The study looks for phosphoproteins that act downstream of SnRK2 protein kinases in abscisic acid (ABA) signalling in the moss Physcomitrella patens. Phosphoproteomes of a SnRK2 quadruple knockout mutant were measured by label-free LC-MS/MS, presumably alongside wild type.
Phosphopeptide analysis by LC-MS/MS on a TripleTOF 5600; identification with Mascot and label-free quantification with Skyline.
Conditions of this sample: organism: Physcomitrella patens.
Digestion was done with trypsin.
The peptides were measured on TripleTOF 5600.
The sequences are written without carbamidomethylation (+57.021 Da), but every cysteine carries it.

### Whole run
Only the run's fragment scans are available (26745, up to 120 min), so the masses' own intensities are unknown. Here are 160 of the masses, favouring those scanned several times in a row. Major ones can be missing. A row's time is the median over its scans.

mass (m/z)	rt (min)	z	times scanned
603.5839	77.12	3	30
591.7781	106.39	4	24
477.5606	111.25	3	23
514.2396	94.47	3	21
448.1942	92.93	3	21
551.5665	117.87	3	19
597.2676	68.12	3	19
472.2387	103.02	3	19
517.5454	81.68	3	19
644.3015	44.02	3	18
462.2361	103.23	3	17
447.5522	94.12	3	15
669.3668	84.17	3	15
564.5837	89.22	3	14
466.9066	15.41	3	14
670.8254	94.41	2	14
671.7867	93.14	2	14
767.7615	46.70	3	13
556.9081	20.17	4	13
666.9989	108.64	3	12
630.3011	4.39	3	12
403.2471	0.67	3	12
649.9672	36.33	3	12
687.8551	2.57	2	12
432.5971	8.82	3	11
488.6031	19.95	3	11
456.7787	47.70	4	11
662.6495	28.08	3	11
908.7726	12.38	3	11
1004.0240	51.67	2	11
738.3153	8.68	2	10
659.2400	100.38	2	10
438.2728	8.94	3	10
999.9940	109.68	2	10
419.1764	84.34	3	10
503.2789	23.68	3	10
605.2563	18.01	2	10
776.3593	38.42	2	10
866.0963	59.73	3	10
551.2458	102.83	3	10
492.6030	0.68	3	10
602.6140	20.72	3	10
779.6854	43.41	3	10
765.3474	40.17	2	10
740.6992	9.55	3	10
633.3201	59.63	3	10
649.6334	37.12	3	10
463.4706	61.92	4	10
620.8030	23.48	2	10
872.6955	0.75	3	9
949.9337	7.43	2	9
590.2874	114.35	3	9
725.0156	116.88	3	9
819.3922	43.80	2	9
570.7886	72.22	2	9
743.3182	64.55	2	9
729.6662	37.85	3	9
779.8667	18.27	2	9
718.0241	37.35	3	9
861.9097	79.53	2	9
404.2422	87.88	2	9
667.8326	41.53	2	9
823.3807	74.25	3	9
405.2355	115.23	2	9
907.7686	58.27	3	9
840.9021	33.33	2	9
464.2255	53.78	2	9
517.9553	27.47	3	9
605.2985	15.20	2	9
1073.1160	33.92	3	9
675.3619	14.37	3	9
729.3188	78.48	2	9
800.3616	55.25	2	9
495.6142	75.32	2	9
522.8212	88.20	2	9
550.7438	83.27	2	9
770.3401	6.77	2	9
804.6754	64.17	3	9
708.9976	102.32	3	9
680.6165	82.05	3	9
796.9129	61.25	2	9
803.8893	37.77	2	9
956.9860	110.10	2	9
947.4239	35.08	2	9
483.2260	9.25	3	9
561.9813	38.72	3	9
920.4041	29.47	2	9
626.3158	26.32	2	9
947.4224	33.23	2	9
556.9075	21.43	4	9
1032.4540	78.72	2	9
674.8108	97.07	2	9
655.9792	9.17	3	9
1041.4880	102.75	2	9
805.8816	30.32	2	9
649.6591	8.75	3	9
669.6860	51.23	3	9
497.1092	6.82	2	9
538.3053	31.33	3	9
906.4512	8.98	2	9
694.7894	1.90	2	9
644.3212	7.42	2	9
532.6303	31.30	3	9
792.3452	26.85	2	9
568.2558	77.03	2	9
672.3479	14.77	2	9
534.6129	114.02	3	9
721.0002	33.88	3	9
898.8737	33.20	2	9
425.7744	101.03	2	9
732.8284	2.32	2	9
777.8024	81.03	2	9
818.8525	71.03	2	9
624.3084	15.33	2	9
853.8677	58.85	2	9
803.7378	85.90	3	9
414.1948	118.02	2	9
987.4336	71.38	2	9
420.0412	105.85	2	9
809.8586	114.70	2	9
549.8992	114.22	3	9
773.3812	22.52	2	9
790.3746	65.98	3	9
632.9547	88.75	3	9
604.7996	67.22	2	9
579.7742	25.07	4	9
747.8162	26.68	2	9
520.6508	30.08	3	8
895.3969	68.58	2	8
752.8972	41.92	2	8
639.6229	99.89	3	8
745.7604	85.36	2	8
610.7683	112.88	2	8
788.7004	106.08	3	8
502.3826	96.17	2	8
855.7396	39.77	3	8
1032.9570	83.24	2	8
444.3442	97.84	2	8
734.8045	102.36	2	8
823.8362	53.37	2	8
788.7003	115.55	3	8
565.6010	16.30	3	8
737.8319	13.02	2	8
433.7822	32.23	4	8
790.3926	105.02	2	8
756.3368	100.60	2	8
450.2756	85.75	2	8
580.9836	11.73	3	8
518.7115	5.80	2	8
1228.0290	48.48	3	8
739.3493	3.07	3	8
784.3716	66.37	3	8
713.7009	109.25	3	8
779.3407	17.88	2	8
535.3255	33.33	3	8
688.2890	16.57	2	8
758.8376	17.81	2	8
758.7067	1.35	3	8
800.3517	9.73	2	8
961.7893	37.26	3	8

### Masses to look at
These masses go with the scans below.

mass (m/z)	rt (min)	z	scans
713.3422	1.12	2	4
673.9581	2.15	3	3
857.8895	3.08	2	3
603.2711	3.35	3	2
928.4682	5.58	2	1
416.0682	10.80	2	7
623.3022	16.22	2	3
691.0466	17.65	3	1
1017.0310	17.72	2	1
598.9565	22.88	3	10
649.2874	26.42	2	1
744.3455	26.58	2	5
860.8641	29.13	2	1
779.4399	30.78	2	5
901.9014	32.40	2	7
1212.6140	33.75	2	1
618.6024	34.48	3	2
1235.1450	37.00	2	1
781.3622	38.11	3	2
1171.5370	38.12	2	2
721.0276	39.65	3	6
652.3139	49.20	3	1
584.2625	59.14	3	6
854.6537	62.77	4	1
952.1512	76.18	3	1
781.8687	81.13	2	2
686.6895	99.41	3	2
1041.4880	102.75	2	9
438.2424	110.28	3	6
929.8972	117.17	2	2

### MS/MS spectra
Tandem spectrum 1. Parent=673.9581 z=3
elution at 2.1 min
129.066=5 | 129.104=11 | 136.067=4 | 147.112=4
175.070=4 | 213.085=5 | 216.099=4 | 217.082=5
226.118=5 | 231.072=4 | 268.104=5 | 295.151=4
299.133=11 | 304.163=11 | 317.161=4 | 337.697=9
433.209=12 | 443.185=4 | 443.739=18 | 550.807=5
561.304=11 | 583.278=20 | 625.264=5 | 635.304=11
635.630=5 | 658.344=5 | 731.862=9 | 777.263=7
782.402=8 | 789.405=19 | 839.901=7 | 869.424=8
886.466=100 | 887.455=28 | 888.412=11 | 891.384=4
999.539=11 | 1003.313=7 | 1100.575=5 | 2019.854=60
Annotated peaks:
y2+ +ER 304.163
y3+ +E 433.209
y4+ +K 561.304
y5++ +L 337.697
y6+ +D 789.405
y7+ +P 886.466
y7++ 443.739
y8+ +L 999.539
y9+ +T 1100.575
y9++ 550.807
y11++ +TN 658.344
y12++ +M(+15.99) 731.862
y13++ +T 782.402
y14++ +D 839.901
b2+ +SS 175.070
y7-NH3+ 869.424
b9-H2O+ 1003.313
parent+ 2019.854
int. TN 216.099
int. DT 217.082
Assignment: SSS(+79.97)DTM(+15.99)TNTLPDLKEER
Estimated probability: 70%
Not ruled out: S(+79.97)SSDTM(+15.99)TNTLPDLKEER (prob. 15%); SS(+79.97)SDTM(+15.99)TNTLPDLKEER (prob. 10%)

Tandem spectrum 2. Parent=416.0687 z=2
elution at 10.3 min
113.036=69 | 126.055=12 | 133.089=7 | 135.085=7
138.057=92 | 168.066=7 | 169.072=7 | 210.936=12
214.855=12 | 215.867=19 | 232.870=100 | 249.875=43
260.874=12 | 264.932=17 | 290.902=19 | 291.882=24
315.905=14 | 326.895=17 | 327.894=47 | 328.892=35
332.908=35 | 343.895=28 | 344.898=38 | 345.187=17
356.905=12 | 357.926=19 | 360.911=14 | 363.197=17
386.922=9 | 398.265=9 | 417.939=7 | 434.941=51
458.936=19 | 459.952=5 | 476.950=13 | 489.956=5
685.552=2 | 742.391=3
Annotated peaks: none made
Assignment: unknown

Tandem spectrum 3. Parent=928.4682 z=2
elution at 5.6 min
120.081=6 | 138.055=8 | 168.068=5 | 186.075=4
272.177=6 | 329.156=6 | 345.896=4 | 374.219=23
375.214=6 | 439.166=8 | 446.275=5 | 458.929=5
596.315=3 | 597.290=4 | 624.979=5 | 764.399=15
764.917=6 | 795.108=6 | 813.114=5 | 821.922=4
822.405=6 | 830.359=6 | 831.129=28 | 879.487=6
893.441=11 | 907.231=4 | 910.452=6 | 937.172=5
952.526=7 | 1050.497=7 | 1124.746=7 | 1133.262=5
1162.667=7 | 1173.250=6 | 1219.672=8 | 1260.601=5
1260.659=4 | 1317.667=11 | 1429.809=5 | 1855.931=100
Annotated peaks:
y2+ +PR 272.177
y3+ +S(+79.97) 439.166
y6+ +LLV 764.399
y9+ +GND 1050.497
y11+ +PL 1260.659
y12+ +G 1317.667
y15++ +DPL 821.922
b6+ 596.315
y9-H3PO4+ 952.526
y11-H3PO4+ 1162.667
y12-H3PO4+ 1219.672
y14-H3PO4+ 1429.809
parent-H3PO4++ 879.487
Assignment: NVDPLGPLGNDLLVS(+79.97)PR
Estimated probability: 90%

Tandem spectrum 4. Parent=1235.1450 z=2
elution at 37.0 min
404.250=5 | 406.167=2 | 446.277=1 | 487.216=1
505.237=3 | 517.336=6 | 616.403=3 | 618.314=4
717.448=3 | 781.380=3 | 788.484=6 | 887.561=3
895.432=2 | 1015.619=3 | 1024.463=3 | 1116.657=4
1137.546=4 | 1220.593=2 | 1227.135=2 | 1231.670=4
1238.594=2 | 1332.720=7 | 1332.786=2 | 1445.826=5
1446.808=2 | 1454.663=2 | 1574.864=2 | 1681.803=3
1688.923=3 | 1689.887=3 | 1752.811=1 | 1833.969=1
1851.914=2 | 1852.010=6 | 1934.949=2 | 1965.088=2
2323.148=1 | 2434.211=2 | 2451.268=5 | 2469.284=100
Annotated peaks:
y4+ 404.250
y5+ +I 517.336
y6+ +V 616.403
y7+ +T 717.448
y8+ +A 788.484
y9+ +V 887.561
y10+ +Q 1015.619
y11+ +T 1116.657
y12+ +D 1231.670
y13+ +T 1332.720
y14+ +L 1445.826
y15+ +E 1574.864
y16+ +N 1688.923
y18+ +IY 1965.088
b3+ +EFE 406.167
b4+ +V 505.237
b5+ +I 618.314
b6+ +Y 781.380
b7+ +N 895.432
b8+ +E 1024.463
b9+ +L 1137.546
b10+ +T 1238.594
b12+ +DT 1454.663
b14+ +QV 1681.803
b15+ +A 1752.811
b21+ 2323.148
y17-H2O+ 1833.969
b4-H2O+ 487.216
b10-H2O+ 1220.593
b17-H2O+ 1934.949
parent+ 2469.284
Assignment: EFEVIYNELTDTQVATVISAVK
Estimated probability: 99%

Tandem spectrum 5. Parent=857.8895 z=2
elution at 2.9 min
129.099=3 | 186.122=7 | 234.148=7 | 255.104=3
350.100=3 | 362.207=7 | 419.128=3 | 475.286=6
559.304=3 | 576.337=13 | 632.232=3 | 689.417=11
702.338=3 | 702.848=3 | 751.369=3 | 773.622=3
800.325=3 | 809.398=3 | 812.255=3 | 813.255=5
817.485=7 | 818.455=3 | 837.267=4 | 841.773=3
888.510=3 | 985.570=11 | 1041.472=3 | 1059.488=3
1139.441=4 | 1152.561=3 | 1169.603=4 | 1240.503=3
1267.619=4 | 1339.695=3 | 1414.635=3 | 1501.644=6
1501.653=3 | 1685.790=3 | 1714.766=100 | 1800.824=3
Annotated peaks:
y2+ +SK 234.148
y3+ +Q 362.207
y4+ +L 475.286
y5+ +T 576.337
y6+ +I 689.417
y7+ +Q 817.485
y8+ +A 888.510
y9+ +P 985.570
y10+ +S(+79.97) 1152.561
y12+ +M(+15.99)D 1414.635
y13+ +S 1501.653
b10+ 1139.441
b11+ +T 1240.503
y5-NH3+ 559.304
y11-H3PO4+ 1169.603
y13-H3PO4++ 702.338
b6-H3PO4+ 632.232
b8-H3PO4+ 800.325
b10-H3PO4+ 1041.472
a2+ 186.122
parent+ 1714.766
int. SM(+15.99)D 350.100
Assignment: NVSM(+15.99)DS(+79.97)PAQITLQSK
Estimated probability: 99%

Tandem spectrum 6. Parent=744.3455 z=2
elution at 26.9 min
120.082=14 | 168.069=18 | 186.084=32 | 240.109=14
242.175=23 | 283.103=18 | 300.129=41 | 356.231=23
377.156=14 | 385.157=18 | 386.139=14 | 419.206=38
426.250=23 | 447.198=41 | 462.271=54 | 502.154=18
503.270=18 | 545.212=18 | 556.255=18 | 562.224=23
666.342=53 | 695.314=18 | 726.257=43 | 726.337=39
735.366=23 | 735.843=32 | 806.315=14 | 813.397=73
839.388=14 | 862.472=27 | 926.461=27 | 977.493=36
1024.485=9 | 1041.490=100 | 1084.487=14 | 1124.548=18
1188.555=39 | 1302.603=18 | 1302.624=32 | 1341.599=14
Annotated peaks:
y5+ 666.342
y7+ +LM(+15.99) 926.461
y8+ +D 1041.490
y9+ +F 1188.555
y10+ +N 1302.603
b2+ +AN 186.084
b3+ +N 300.129
b4+ +F 447.198
b5+ +D 562.224
y3-H2O+ 356.231
y8-CH4SO+ 977.493
b3-NH3+ 283.103
immonium F 120.082
Assignment: ANNFDLM(+15.99)YEQVK
Estimated probability: 99%

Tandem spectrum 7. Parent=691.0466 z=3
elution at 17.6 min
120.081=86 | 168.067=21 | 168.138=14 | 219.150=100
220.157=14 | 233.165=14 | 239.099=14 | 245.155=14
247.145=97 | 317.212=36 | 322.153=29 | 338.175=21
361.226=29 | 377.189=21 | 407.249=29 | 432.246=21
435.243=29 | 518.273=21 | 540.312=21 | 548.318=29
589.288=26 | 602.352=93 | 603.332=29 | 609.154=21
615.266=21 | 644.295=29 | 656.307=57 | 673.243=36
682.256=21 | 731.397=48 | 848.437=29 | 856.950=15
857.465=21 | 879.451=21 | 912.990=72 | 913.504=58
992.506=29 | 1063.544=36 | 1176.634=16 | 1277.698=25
Annotated peaks:
y3+ +LGK 317.212
y4+ +D 432.246
y6+ +GL 602.352
y7+ +E 731.397
y9+ +NF 992.506
y10+ +A 1063.544
y11+ +L 1176.634
y12+ +T 1277.698
y17++ 912.990
b2+ +FV 247.145
b10++ 540.312
a2+ 219.150
int. PSH 322.153
immonium F 120.081
Assignment: FVLPSHLTLANFEGLDLGK
Estimated probability: 99%

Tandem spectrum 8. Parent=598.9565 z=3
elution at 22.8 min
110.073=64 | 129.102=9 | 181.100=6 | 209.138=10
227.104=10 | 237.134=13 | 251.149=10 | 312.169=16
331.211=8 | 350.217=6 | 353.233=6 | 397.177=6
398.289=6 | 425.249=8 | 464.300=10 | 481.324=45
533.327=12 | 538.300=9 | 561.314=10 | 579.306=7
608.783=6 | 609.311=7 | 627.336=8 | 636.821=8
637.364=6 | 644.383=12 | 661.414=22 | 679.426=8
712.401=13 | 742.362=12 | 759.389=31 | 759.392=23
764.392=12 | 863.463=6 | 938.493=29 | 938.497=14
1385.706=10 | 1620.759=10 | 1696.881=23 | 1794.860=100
Annotated peaks: none made
Assignment: unassigned

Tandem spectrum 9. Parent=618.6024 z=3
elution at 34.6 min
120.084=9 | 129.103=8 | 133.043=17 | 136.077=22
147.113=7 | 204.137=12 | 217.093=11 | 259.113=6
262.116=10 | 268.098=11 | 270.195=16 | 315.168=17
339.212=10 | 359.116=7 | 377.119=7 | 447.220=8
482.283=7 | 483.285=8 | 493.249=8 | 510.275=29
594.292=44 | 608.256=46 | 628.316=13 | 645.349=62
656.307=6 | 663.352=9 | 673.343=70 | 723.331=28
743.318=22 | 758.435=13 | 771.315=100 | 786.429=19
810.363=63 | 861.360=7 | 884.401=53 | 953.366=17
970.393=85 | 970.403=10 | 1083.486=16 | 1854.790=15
Annotated peaks:
y1+ +K 147.113
y2+ +G 204.137
y4+ +NE 447.220
y5+ +F 594.292
y6+ +E 723.331
y7+ +S 810.363
y8+ +C 970.393
y9+ +L 1083.486
b2+ +RL 270.195
b5+ +S(+79.97)NG 608.256
b6+ +Y 771.315
b7+ +L 884.401
y1-H2O+ 129.103
y3-H2O+ 315.168
y8-NH3+ 953.366
b3-H3PO4+ 339.212
b5-H3PO4+ 510.275
b6-H3PO4+ 673.343
b7-H3PO4+ 786.429
immonium C(cam) 133.043
immonium Y 136.077
Assignment: RLS(+79.97)NGYLCSEFNEGK
Estimated probability: 99%

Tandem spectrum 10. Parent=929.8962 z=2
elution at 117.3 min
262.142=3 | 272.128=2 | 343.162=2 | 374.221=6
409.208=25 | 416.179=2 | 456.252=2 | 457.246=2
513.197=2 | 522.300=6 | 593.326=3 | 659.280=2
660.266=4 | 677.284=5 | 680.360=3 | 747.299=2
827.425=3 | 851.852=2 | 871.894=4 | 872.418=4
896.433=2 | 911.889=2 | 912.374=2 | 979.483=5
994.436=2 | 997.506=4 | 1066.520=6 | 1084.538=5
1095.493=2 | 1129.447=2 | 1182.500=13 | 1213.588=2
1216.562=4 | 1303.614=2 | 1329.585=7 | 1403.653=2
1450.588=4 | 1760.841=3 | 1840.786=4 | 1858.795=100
Annotated peaks:
y2+ +DK 262.142
y3+ +F 409.208
y4+ +I 522.300
y5+ +A 593.326
y6+ +S 680.360
y7+ +F 827.425
y8+ +S(+79.97) 994.436
y9+ +T 1095.493
y10+ +S 1182.500
y11+ +F 1329.585
y15++ 851.852
b3+ +GVD 272.128
b5+ +GS 416.179
b7+ +NF 677.284
b14+ 1450.588
y9-H3PO4+ 997.506
y10-H3PO4+ 1084.538
b6-NH3+ 513.197
b7-H2O+ 659.280
b7-NH3+ 660.266
b8-NH3+ 747.299
parent+ 1858.795
Assignment: GVDGSNFSTS(+79.97)FSAIFDK
Estimated probability: 90%
Not ruled out: GVDGSNFST(+79.97)SFSAIFDK (prob. 10%)

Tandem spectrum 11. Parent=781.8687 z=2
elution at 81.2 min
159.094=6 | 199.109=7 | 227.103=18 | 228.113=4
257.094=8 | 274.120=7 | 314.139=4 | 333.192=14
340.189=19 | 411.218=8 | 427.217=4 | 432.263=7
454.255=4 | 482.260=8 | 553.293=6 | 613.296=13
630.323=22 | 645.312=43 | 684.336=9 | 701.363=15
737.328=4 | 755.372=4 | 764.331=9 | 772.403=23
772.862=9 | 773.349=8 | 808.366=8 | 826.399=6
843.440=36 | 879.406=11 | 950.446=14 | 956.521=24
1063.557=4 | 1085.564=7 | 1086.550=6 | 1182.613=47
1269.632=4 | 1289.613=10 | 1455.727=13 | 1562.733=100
Annotated peaks: none made
Assignment: no confident match

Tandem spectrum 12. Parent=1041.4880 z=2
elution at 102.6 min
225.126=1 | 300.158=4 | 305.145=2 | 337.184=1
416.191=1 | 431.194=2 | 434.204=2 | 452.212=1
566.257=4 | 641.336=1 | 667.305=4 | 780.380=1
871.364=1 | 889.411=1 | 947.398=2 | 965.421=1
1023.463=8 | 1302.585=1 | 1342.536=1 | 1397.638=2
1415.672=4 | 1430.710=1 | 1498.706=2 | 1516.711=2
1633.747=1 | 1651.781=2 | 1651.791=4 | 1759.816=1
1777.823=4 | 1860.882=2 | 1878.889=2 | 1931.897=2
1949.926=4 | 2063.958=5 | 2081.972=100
Annotated peaks:
y3+ +TAN 305.145
y4+ +F 452.212
y6+ +GG 566.257
y7+ +T 667.305
y8+ +L 780.380
y15+ 1651.781
b3+ +ELG 300.158
b4+ +M 431.194
b6+ +PI 641.336
b11+ 1302.585
b12+ +L 1415.672
b13+ +T 1516.711
b16+ +GGF 1777.823
b16++ 889.411
b17+ +T 1878.889
b18+ +A 1949.926
y4-H2O+ 434.204
y15-H2O+ 1633.747
b2-H2O+ 225.126
b12-H2O+ 1397.638
b13-H2O+ 1498.706
b16-H2O+ 1759.816
b17-H2O+ 1860.882
b18-H2O+ 1931.897
parent+ 2081.972
Assignment: ELGMPIVM(+15.99)HDYLTGGFTAN
Estimated probability: 95%

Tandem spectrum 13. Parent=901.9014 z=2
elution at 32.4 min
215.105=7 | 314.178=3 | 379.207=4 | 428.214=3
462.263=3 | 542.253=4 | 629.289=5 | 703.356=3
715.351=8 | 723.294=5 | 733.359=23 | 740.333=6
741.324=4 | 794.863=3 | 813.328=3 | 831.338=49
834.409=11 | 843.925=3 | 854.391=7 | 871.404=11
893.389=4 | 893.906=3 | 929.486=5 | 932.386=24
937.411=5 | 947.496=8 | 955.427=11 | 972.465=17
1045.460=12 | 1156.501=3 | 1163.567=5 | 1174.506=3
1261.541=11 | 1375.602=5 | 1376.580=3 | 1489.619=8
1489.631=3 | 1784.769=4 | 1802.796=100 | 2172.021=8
Annotated peaks:
y3+ +FGR 379.207
y7+ 831.338
y8+ +T 932.386
y9+ +L 1045.460
y10+ +E 1174.506
y11+ +S 1261.541
y12+ +N 1375.602
y13+ +N 1489.631
y14++ +V 794.863
b2+ +DV 215.105
b4+ +VN 428.214
b5+ +N 542.253
b6+ +S 629.289
b8+ +EL 871.404
b9+ +T 972.465
y7-H3PO4+ 733.359
y7-H2O+ 813.328
y8-H3PO4+ 834.409
y9-H3PO4+ 947.496
y10-H2O+ 1156.501
y11-H3PO4+ 1163.567
b7-H2O+ 740.333
b8-NH3+ 854.391
b9-NH3+ 955.427
parent-NH3++ 893.389
parent+ 1802.796
Assignment: DVVNNSELTPTSS(+79.97)FGR
Estimated probability: 45%
Not ruled out: DVVNNSELTPTS(+79.97)SFGR (prob. 40%); DVVNNSELTPT(+79.97)SSFGR (prob. 10%)

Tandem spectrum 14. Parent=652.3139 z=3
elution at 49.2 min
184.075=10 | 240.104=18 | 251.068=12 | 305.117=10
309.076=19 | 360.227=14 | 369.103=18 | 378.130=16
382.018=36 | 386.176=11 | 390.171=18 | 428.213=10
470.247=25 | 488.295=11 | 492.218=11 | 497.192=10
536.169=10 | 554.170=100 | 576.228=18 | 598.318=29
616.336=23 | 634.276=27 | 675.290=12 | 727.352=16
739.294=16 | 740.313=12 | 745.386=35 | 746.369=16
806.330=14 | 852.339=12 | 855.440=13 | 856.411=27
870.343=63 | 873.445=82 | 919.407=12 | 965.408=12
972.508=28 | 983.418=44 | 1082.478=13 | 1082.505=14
Annotated peaks:
y3+ +NVK 360.227
y5+ +QQ 616.336
y6+ +E 745.386
y7+ +Q 873.445
y8+ +V 972.508
b3+ +LM(+15.99)E 390.171
b6+ +YGE 739.294
b7+ +M 870.343
b8+ +L 983.418
b9+ +V 1082.478
y7-H2O+ 855.440
y7-NH3+ 856.411
y7-H2O++ 428.213
b7-H2O+ 852.339
b8-H2O+ 965.408
Assignment: LM(+15.99)EYGEMLVQEQQNVK
Estimated probability: 98%

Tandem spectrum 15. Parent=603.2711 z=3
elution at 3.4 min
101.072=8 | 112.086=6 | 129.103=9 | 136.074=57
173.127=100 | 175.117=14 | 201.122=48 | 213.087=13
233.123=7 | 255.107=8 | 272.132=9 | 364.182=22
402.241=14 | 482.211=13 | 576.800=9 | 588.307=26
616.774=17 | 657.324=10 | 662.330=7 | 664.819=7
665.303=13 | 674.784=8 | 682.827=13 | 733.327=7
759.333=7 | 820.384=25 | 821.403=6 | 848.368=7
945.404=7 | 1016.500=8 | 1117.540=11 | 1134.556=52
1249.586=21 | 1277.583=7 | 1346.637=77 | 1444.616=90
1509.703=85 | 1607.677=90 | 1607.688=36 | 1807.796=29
Annotated peaks:
y1+ +R 175.117
y3+ +LN 402.241
y5+ +GE 588.307
y10++ 616.774
y12+ +PD 1444.616
y12+++ 482.211
y13+ +Y 1607.688
b2+ +TV 201.122
b3+ +Y 364.182
y2-NH3+ 272.132
y6-H3PO4+ 657.324
y7-H3PO4+ 820.384
y10-H3PO4+ 1134.556
y11-H3PO4+ 1249.586
y12-H3PO4+ 1346.637
y13-H3PO4+ 1509.703
a2+ 173.127
parent+ 1807.796
int. PD 213.087
immonium R-NH3 112.086
immonium Y 136.074
Assignment: TVYPDTGRYS(+79.97)GELNR
Estimated probability: 98%

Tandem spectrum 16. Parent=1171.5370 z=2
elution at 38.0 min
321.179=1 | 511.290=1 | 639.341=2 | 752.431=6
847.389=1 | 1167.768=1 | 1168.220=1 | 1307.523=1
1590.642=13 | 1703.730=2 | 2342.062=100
Annotated peaks:
y3+ +SSK 321.179
y7+ 847.389
y11+ 1307.523
y14+ +PGE 1590.642
y15+ +L 1703.730
b5+ 511.290
b6+ +Q 639.341
b7+ +L 752.431
parent+ 2342.062
Assignment: APITQQLPGESDEEYAEYSSK
Estimated probability: 90%

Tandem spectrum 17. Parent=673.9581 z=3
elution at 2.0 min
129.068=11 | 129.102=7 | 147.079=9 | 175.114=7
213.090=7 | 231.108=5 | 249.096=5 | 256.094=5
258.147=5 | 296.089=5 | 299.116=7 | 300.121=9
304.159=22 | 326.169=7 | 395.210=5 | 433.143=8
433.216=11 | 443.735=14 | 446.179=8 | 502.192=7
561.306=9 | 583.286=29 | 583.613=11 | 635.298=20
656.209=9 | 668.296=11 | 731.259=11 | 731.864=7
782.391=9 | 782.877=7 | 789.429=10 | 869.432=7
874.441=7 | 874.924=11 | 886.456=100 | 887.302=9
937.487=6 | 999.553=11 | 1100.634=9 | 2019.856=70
Annotated peaks:
y2+ +ER 304.159
y4+ +KE 561.306
y6++ +DL 395.210
y7+ +P 886.456
y7++ 443.735
y8+ +L 999.553
y12++ 731.864
y13++ +T 782.391
y7-NH3+ 869.432
parent+ 2019.856
int. LPD 326.169
Assignment: S(+79.97)SSDTM(+15.99)TNTLPDLKEER
Estimated probability: 40%
Not ruled out: SS(+79.97)SDTM(+15.99)TNTLPDLKEER (prob. 25%); SSS(+79.97)DTM(+15.99)TNTLPDLKEER (prob. 25%)

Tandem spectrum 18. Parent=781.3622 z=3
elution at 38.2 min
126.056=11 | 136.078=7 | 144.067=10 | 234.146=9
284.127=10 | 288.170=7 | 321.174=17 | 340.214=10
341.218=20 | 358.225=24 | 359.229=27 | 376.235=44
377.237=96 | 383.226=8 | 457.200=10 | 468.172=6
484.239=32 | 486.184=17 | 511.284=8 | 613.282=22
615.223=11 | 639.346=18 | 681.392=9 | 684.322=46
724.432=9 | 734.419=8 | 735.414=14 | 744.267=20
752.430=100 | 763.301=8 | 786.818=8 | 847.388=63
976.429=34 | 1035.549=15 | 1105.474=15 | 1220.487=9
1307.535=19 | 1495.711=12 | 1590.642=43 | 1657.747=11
The same neutral mass as scan 16, in a different charge state and at about the same time. The peaks in common include scan 16's b5+, b6+, b7+, y3+, y7+, y11+ and y14+.
Annotated peaks:
y2+ +SK 234.146
y3+ +S 321.174
y4+ +Y 484.239
y5+ +E 613.282
y6+ +A 684.322
y7+ +Y 847.388
y8+ +E 976.429
y9+ +E 1105.474
y10+ +D 1220.487
y11+ +S 1307.535
y14+ +PGE 1590.642
b4+ 383.226
b5+ +Q 511.284
b6+ +Q 639.346
b7+ +L 752.430
b10+ +PGE 1035.549
b14+ 1495.711
y14-H2O++ 786.818
b7-H2O+ 734.419
b7-NH3+ 735.414
a7+ 724.432
int. PGESD 486.184
int. PGESDE 615.223
int. PITQQL 681.392
immonium Y 136.078
Assignment: APITQQLPGESDEEYAEYSSK
Estimated probability: 99%

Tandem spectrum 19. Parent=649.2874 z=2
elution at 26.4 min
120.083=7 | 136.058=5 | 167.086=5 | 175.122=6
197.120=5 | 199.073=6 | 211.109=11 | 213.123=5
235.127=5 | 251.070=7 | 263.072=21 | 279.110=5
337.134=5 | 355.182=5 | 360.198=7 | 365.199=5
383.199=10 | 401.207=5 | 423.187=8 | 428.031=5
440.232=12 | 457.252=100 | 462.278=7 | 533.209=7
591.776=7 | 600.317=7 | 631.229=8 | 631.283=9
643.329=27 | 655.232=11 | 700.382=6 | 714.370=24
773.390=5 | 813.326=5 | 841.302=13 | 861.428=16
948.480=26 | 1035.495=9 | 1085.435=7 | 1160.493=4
Annotated peaks:
y1+ +R 175.122
y3+ +AN 360.198
y4+ +P 457.252
y5+ +W 643.329
y6+ +A 714.370
y7+ +F 861.428
y8+ +S 948.480
y9+ +S 1035.495
b2+ +M(+15.99)D 263.072
b6+ 655.232
b7+ +W 841.302
y4-NH3+ 440.232
a7+ 813.326
immonium F 120.083
Assignment: M(+15.99)DSSFAWPANR
Estimated probability: 99%

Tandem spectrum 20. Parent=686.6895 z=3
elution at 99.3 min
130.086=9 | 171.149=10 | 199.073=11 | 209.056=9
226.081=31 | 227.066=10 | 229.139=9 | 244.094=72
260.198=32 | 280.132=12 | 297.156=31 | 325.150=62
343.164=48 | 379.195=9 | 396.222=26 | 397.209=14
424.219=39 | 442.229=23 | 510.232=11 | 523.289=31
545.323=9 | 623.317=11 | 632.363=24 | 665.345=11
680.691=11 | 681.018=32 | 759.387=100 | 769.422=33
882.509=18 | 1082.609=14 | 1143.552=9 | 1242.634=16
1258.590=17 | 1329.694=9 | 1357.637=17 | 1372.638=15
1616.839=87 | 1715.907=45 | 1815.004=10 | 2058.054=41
Annotated peaks:
y2+ +LK 260.198
y5+ +AVD 545.323
y6+ +S 632.363
y7+ +H 769.422
y8+ +L 882.509
y10+ +SL 1082.609
y12+ +SC 1329.694
y12++ 665.345
y14++ +ST 759.387
y15+ +V 1616.839
y16+ +V 1715.907
y17+ +V 1815.004
b2+ +EN 244.094
b3+ +V 343.164
b4+ +V 442.229
y1-NH3+ 130.086
y4-NH3++ 229.139
b2-H2O+ 226.081
b2-NH3+ 227.066
b3-H2O+ 325.150
b4-H2O+ 424.219
b5-H2O+ 523.289
parent-H2O+++ 680.691
parent-NH3+++ 681.018
parent+ 2058.054
Assignment: ENVVVSTSCSLLHSAVDLK
Estimated probability: 99%

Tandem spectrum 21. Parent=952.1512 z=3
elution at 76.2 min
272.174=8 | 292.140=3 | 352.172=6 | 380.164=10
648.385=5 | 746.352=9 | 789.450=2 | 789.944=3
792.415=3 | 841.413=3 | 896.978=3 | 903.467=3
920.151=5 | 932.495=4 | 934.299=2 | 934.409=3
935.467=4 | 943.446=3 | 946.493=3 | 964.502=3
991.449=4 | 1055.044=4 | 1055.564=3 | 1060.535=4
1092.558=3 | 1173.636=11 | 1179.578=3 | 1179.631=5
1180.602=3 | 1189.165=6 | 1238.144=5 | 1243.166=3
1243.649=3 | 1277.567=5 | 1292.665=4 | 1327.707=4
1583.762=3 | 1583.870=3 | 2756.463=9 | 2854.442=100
Annotated peaks:
y2+ +PR 272.174
y6+ 746.352
y9+ +GST 991.449
y13+ 1277.567
y17++ 841.413
y25++ 1238.144
b5+ 380.164
b12+ 1060.535
b13+ +L 1173.636
b15+ +PG 1327.707
b20++ 896.978
b21++ +A 932.495
b24++ +GST 1055.044
y6-H3PO4+ 648.385
y10-H3PO4+ 964.502
y12-H3PO4+ 1092.558
y13-H3PO4+ 1179.631
y17-H3PO4++ 792.415
y24-H2O++ 1180.602
y25-H3PO4++ 1189.165
b28-H3PO4++ 1243.166
a5+ 352.172
parent-NH3+++ 946.493
parent+ 2854.442
int. GHP 292.140
Assignment: GGAGHPNVGLSLLPGHLSGAAGSTPPLS(+79.97)PR
Estimated probability: 90%

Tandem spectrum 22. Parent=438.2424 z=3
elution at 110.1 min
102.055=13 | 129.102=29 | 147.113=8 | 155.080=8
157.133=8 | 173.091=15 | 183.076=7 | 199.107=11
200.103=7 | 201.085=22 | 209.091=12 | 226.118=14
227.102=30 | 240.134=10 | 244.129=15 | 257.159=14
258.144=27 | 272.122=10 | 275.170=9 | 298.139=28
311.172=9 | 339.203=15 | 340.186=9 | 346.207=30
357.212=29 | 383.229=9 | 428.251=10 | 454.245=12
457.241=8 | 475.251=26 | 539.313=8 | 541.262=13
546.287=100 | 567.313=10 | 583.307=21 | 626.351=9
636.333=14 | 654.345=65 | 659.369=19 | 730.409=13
Annotated peaks:
y1+ +K 147.113
y2+ +Q 275.170
y3+ +A 346.207
y4+ +E 475.251
y5+ +A 546.287
y6+ +I 659.369
y7+ +A 730.409
b2+ +DK 244.129
b3+ +I 357.212
b5+ +PE 583.307
b6+ +A 654.345
y1-H2O+ 129.102
y2-H2O+ 257.159
y2-NH3+ 258.144
y4-H2O+ 457.241
b2-H2O+ 226.118
b2-NH3+ 227.102
b3-H2O+ 339.203
b3-NH3+ 340.186
b6-H2O+ 636.333
a6+ 626.351
int. EA-CO 173.091
int. EA-H2O 183.076
int. AQ 200.103
int. EA 201.085
int. AEA 272.122
int. PEA 298.139
immonium E 102.055
Assignment: DKIPEAIAEAQK
Estimated probability: 99%

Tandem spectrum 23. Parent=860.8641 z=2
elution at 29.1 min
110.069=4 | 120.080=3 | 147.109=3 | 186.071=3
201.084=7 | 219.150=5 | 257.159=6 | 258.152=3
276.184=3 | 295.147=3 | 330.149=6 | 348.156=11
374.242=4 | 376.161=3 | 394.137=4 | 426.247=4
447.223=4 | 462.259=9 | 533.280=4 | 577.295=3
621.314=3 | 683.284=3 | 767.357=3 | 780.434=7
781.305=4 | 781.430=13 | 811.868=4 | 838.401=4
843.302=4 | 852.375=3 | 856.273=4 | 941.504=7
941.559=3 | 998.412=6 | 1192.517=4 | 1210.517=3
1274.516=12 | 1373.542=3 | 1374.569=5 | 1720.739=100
Annotated peaks:
y3+ +VQK 374.242
y6+ +DDY 767.357
y7+ +A 838.401
y8+ +C 998.412
y10+ +EM(+15.99) 1274.516
b2+ +EA 201.084
b3+ +F 348.156
b4+ +V 447.223
y2-H2O+ 257.159
b3-H2O+ 330.149
immonium F 120.080
Assignment: EAFVEM(+15.99)CADDYVQK
Estimated probability: 99%

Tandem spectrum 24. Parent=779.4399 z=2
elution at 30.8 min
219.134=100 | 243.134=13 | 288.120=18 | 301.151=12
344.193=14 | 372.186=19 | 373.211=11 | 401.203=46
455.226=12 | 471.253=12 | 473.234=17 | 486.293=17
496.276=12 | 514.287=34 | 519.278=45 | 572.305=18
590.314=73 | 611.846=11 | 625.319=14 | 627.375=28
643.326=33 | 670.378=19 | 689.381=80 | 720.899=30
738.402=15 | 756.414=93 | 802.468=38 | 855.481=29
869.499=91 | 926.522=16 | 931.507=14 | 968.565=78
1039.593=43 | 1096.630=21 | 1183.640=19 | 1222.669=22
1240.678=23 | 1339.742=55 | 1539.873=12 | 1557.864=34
Annotated peaks:
y2+ +TV 219.134
y6+ 519.278
y7+ +A 590.314
y8+ +V 689.381
y9+ +I 802.468
y10+ +E 931.507
b4+ 401.203
b5+ +I 514.287
b6+ +L 627.375
b7+ +E 756.414
b8+ +I 869.499
b9+ +V 968.565
b11+ +AG 1096.630
b13+ +SG 1240.678
b14+ +V 1339.742
y7-H2O+ 572.305
b5-H2O+ 496.276
b7-H2O+ 738.402
b13-H2O+ 1222.669
a4+ 373.211
a5+ 486.293
parent+ 1557.864
int. EI 243.134
int. TGE 288.120
int. GSGV 301.151
Assignment: ITGEILEIVAGSGVTV
Estimated probability: 99%

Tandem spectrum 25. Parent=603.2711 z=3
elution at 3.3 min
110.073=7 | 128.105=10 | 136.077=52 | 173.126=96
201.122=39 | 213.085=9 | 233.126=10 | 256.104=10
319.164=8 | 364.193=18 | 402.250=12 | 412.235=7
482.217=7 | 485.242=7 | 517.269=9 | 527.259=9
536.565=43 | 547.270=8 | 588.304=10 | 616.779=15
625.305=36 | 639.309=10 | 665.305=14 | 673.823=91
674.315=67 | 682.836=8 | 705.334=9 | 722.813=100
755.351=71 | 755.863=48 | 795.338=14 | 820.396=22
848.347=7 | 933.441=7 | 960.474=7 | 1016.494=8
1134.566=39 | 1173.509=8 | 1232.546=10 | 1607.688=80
The same precursor as scan 15 and at about the same time. Shared peaks include scan 15's b2+, y3+, y5+, y10++, y12+++ and y13+.
Annotated peaks:
y3+ +LNR 402.250
y5+ +GE 588.304
y10+ 1232.546
y10++ 616.779
y12++ +PD 722.813
y12+++ 482.217
y13+ +Y 1607.688
y13+++ 536.565
b2+ +TV 201.122
b3+ +Y 364.193
b9++ 527.259
y7-H3PO4+ 820.396
y9-H3PO4++ 517.269
y10-H3PO4+ 1134.566
y11-H3PO4++ 625.305
y12-H3PO4++ 673.823
y13-H3PO4++ 755.351
y13-H2O++ 795.338
a2+ 173.126
immonium Y 136.077
Assignment: TVYPDTGRYS(+79.97)GELNR
Estimated probability: 98%

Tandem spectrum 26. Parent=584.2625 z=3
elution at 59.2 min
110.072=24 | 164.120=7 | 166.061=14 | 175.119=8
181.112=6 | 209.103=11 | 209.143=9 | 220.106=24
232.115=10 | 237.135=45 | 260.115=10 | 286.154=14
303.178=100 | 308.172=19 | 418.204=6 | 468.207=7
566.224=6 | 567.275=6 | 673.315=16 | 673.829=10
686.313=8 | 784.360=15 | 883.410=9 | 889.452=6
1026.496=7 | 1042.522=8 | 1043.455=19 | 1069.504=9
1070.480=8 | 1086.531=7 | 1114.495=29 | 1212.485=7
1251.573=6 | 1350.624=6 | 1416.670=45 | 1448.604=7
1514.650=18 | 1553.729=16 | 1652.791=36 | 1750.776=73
Annotated peaks:
y1+ +R 175.119
y2+ +Q 303.178
y3+ +D 418.204
y7+ 889.452
y8+ +T(+79.97) 1070.480
y13+ 1514.650
b2+ +VH 237.135
b3+ +A 308.172
b4+ +C 468.207
b5+ +V 567.275
b13+ 1448.604
y2-NH3+ 286.154
y5-NH3+ 686.313
y10-H3PO4+ 1086.531
y12-H3PO4++ 673.315
y13-H3PO4+ 1416.670
y14-H3PO4+ 1553.729
b13-H3PO4+ 1350.624
a2+ 209.143
parent+ 1750.776
int. HA 209.103
immonium H 110.072
Assignment: VHACVGGT(+79.97)SVREDQR
Estimated probability: 80%
Not ruled out: VHACVGGTS(+79.97)VREDQR (prob. 15%)

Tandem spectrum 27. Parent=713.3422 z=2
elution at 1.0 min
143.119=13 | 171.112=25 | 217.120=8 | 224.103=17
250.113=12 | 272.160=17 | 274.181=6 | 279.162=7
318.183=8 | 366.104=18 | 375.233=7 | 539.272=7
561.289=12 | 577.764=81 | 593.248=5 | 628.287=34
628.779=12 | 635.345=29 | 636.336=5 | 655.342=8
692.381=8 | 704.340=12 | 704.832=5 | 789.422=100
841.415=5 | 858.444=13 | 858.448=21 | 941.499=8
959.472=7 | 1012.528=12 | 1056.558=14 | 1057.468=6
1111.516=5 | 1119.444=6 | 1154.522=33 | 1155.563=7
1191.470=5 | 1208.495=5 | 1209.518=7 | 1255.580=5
Annotated peaks:
y3+ +TVR 375.233
y5+ +PY 635.345
y7+ +PG 789.422
y9+ +TS(+79.97) 1057.468
y10+ +P 1154.522
y10++ 577.764
y11++ +T 628.287
b2+ +AV 171.112
b3+ +T 272.160
y8-H3PO4+ 858.448
b7-H3PO4+ 636.336
a2+ 143.119
parent-H2O++ 704.340
parent-NH3++ 704.832
int. PTS(+79.97) 366.104
Assignment: AVTPTS(+79.97)PGPYTVR
Estimated probability: 98%

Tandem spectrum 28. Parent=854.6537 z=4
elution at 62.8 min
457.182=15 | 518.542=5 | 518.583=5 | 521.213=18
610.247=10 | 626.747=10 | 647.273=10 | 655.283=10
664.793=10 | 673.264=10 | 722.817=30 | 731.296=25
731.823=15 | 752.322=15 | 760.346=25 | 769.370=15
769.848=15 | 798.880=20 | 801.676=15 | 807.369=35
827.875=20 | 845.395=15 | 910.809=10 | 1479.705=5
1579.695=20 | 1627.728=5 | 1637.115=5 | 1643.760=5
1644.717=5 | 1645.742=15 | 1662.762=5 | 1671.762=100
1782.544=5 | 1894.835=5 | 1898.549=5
Annotated peaks: none made
Assignment: none found

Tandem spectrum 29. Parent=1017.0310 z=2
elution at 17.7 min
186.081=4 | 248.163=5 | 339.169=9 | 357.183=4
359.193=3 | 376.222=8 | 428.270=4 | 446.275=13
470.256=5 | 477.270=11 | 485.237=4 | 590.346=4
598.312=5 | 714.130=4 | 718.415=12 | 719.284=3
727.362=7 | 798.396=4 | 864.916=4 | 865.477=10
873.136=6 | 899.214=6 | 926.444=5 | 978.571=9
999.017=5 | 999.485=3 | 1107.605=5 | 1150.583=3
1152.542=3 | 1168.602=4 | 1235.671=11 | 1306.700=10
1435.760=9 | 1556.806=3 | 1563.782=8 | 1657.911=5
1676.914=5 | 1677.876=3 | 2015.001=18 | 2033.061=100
Annotated peaks:
y2+ +TK 248.163
y3+ +Q 376.222
y4+ +T 477.270
y5+ +L 590.346
y6+ +Q 718.415
y7+ +F 865.477
y8+ +I 978.571
y9+ +E 1107.605
y10+ +Q 1235.671
y11+ +A 1306.700
y12+ +E 1435.760
y13+ +Q 1563.782
y14+ +L 1676.914
b3+ +EIN 357.183
b4+ +L 470.256
b5+ +Q 598.312
b6+ +E 727.362
b7+ +A 798.396
b8+ +Q 926.444
b10+ +EI 1168.602
b13+ +FQL 1556.806
y3-NH3+ 359.193
b3-H2O+ 339.169
b10-H2O+ 1150.583
parent+ 2033.061
int. NLQE 485.237
Assignment: EINLQEAQEIFQLTQTK
Estimated probability: 99%

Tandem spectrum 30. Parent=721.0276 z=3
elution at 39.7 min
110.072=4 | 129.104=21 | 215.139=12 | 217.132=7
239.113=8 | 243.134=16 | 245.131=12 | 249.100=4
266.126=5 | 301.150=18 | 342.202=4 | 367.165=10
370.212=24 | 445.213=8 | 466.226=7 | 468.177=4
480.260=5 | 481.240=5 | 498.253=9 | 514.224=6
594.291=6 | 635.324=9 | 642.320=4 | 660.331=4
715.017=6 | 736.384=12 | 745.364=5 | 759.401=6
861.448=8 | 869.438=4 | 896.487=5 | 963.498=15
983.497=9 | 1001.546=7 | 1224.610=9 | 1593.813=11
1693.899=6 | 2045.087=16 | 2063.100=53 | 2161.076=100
Annotated peaks:
y4+ 468.177
b2+ +EL 243.134
b3+ +V 342.202
b9+ 1001.546
b15+ 1693.899
y4-H3PO4+ 370.212
y6-H3PO4+ 635.324
y7-H3PO4+ 736.384
y9-H3PO4+ 963.498
y15-H3PO4+ 1593.813
y16-H3PO4++ 861.448
b8-H2O+ 896.487
a2+ 215.139
parent-H2O+++ 715.017
parent+ 2161.076
int. SVN 301.150
int. LTHQ 480.260
immonium H 110.072
Assignment: ELVKPFAESVNLTHQPS(+79.97)GK
Estimated probability: 90%

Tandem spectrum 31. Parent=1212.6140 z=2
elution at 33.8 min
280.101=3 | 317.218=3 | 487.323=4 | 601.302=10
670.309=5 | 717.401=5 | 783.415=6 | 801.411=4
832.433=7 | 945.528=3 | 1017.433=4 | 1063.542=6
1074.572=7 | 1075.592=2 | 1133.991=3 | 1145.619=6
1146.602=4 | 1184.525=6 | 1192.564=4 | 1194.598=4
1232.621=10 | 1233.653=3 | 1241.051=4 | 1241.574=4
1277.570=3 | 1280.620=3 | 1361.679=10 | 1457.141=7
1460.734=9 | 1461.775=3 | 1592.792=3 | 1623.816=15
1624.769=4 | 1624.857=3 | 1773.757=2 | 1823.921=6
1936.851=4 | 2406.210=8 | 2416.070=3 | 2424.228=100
Annotated peaks:
y3+ +VAK 317.218
y5+ +GL 487.323
y7+ +TE 717.401
y8+ +D 832.433
y9+ +I 945.528
y10+ +E 1074.572
y11+ +A 1145.619
y12+ +S 1232.621
y13+ +E 1361.679
y14+ +V 1460.734
y15+ +Y 1623.816
y17+ +SI 1823.921
b5+ 601.302
b7+ +SI 801.411
b9+ +YV 1063.542
b14+ 1592.792
b7-H2O+ 783.415
parent+ 2424.228
Assignment: VICDISIYVESAEIDTEGLVAK
Estimated probability: 99%

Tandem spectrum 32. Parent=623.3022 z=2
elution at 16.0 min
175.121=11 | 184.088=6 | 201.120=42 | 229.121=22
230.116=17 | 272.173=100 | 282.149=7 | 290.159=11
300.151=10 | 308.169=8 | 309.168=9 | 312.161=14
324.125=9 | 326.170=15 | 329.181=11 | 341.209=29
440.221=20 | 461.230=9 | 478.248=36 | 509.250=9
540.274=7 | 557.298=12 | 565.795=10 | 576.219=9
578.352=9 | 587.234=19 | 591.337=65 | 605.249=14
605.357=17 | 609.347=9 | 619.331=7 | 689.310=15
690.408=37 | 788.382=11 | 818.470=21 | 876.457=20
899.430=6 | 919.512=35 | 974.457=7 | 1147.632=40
Annotated peaks:
y1+ +R 175.121
y2+ +P 272.173
y4+ +HS(+79.97) 576.219
y5+ +L 689.310
y6+ +V 788.382
y8++ +TQ 509.250
y9++ +L 565.795
b2+ +DL 229.121
b5+ +TQV 557.298
y4-H3PO4+ 478.248
y5-H3PO4+ 591.337
y6-H3PO4+ 690.408
y7-H3PO4+ 818.470
y7-NH3+ 899.430
y8-H3PO4+ 919.512
b3-H2O+ 312.161
b4-H2O+ 440.221
b5-NH3+ 540.274
b8-H3PO4+ 876.457
a2+ 201.120
int. TQ 230.116
int. TQV 329.181
Assignment: DLTQVLHS(+79.97)PR
Estimated probability: 99%

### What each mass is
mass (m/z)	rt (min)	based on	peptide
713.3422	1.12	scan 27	AVTPTS(+79.97)PGPYTVR
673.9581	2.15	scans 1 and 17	SSS(+79.97)DTM(+15.99)TNTLPDLKEER (site uncertain)
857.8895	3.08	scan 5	NVSM(+15.99)DS(+79.97)PAQITLQSK
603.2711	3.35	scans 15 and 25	TVYPDTGRYS(+79.97)GELNR
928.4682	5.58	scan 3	NVDPLGPLGNDLLVS(+79.97)PR
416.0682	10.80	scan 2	unassigned
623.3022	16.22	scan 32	DLTQVLHS(+79.97)PR
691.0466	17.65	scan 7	FVLPSHLTLANFEGLDLGK
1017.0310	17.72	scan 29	EINLQEAQEIFQLTQTK
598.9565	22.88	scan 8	unassigned
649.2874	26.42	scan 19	M(+15.99)DSSFAWPANR
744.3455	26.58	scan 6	ANNFDLM(+15.99)YEQVK
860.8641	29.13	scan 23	EAFVEM(+15.99)CADDYVQK
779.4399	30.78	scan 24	ITGEILEIVAGSGVTV
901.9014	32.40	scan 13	DVVNNSELTPTSS(+79.97)FGR (site uncertain)
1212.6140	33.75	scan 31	VICDISIYVESAEIDTEGLVAK
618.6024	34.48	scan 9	RLS(+79.97)NGYLCSEFNEGK
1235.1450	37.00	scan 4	EFEVIYNELTDTQVATVISAVK
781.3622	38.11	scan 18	APITQQLPGESDEEYAEYSSK
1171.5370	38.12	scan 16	APITQQLPGESDEEYAEYSSK
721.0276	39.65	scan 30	ELVKPFAESVNLTHQPS(+79.97)GK
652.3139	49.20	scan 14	LM(+15.99)EYGEMLVQEQQNVK
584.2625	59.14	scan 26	VHACVGGT(+79.97)SVREDQR (site uncertain)
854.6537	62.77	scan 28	unassigned
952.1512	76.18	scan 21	GGAGHPNVGLSLLPGHLSGAAGSTPPLS(+79.97)PR
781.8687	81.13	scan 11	unassigned
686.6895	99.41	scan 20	ENVVVSTSCSLLHSAVDLK
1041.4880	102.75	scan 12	ELGMPIVM(+15.99)HDYLTGGFTAN
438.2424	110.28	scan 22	DKIPEAIAEAQK
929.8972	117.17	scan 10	GVDGSNFSTS(+79.97)FSAIFDK (site uncertain)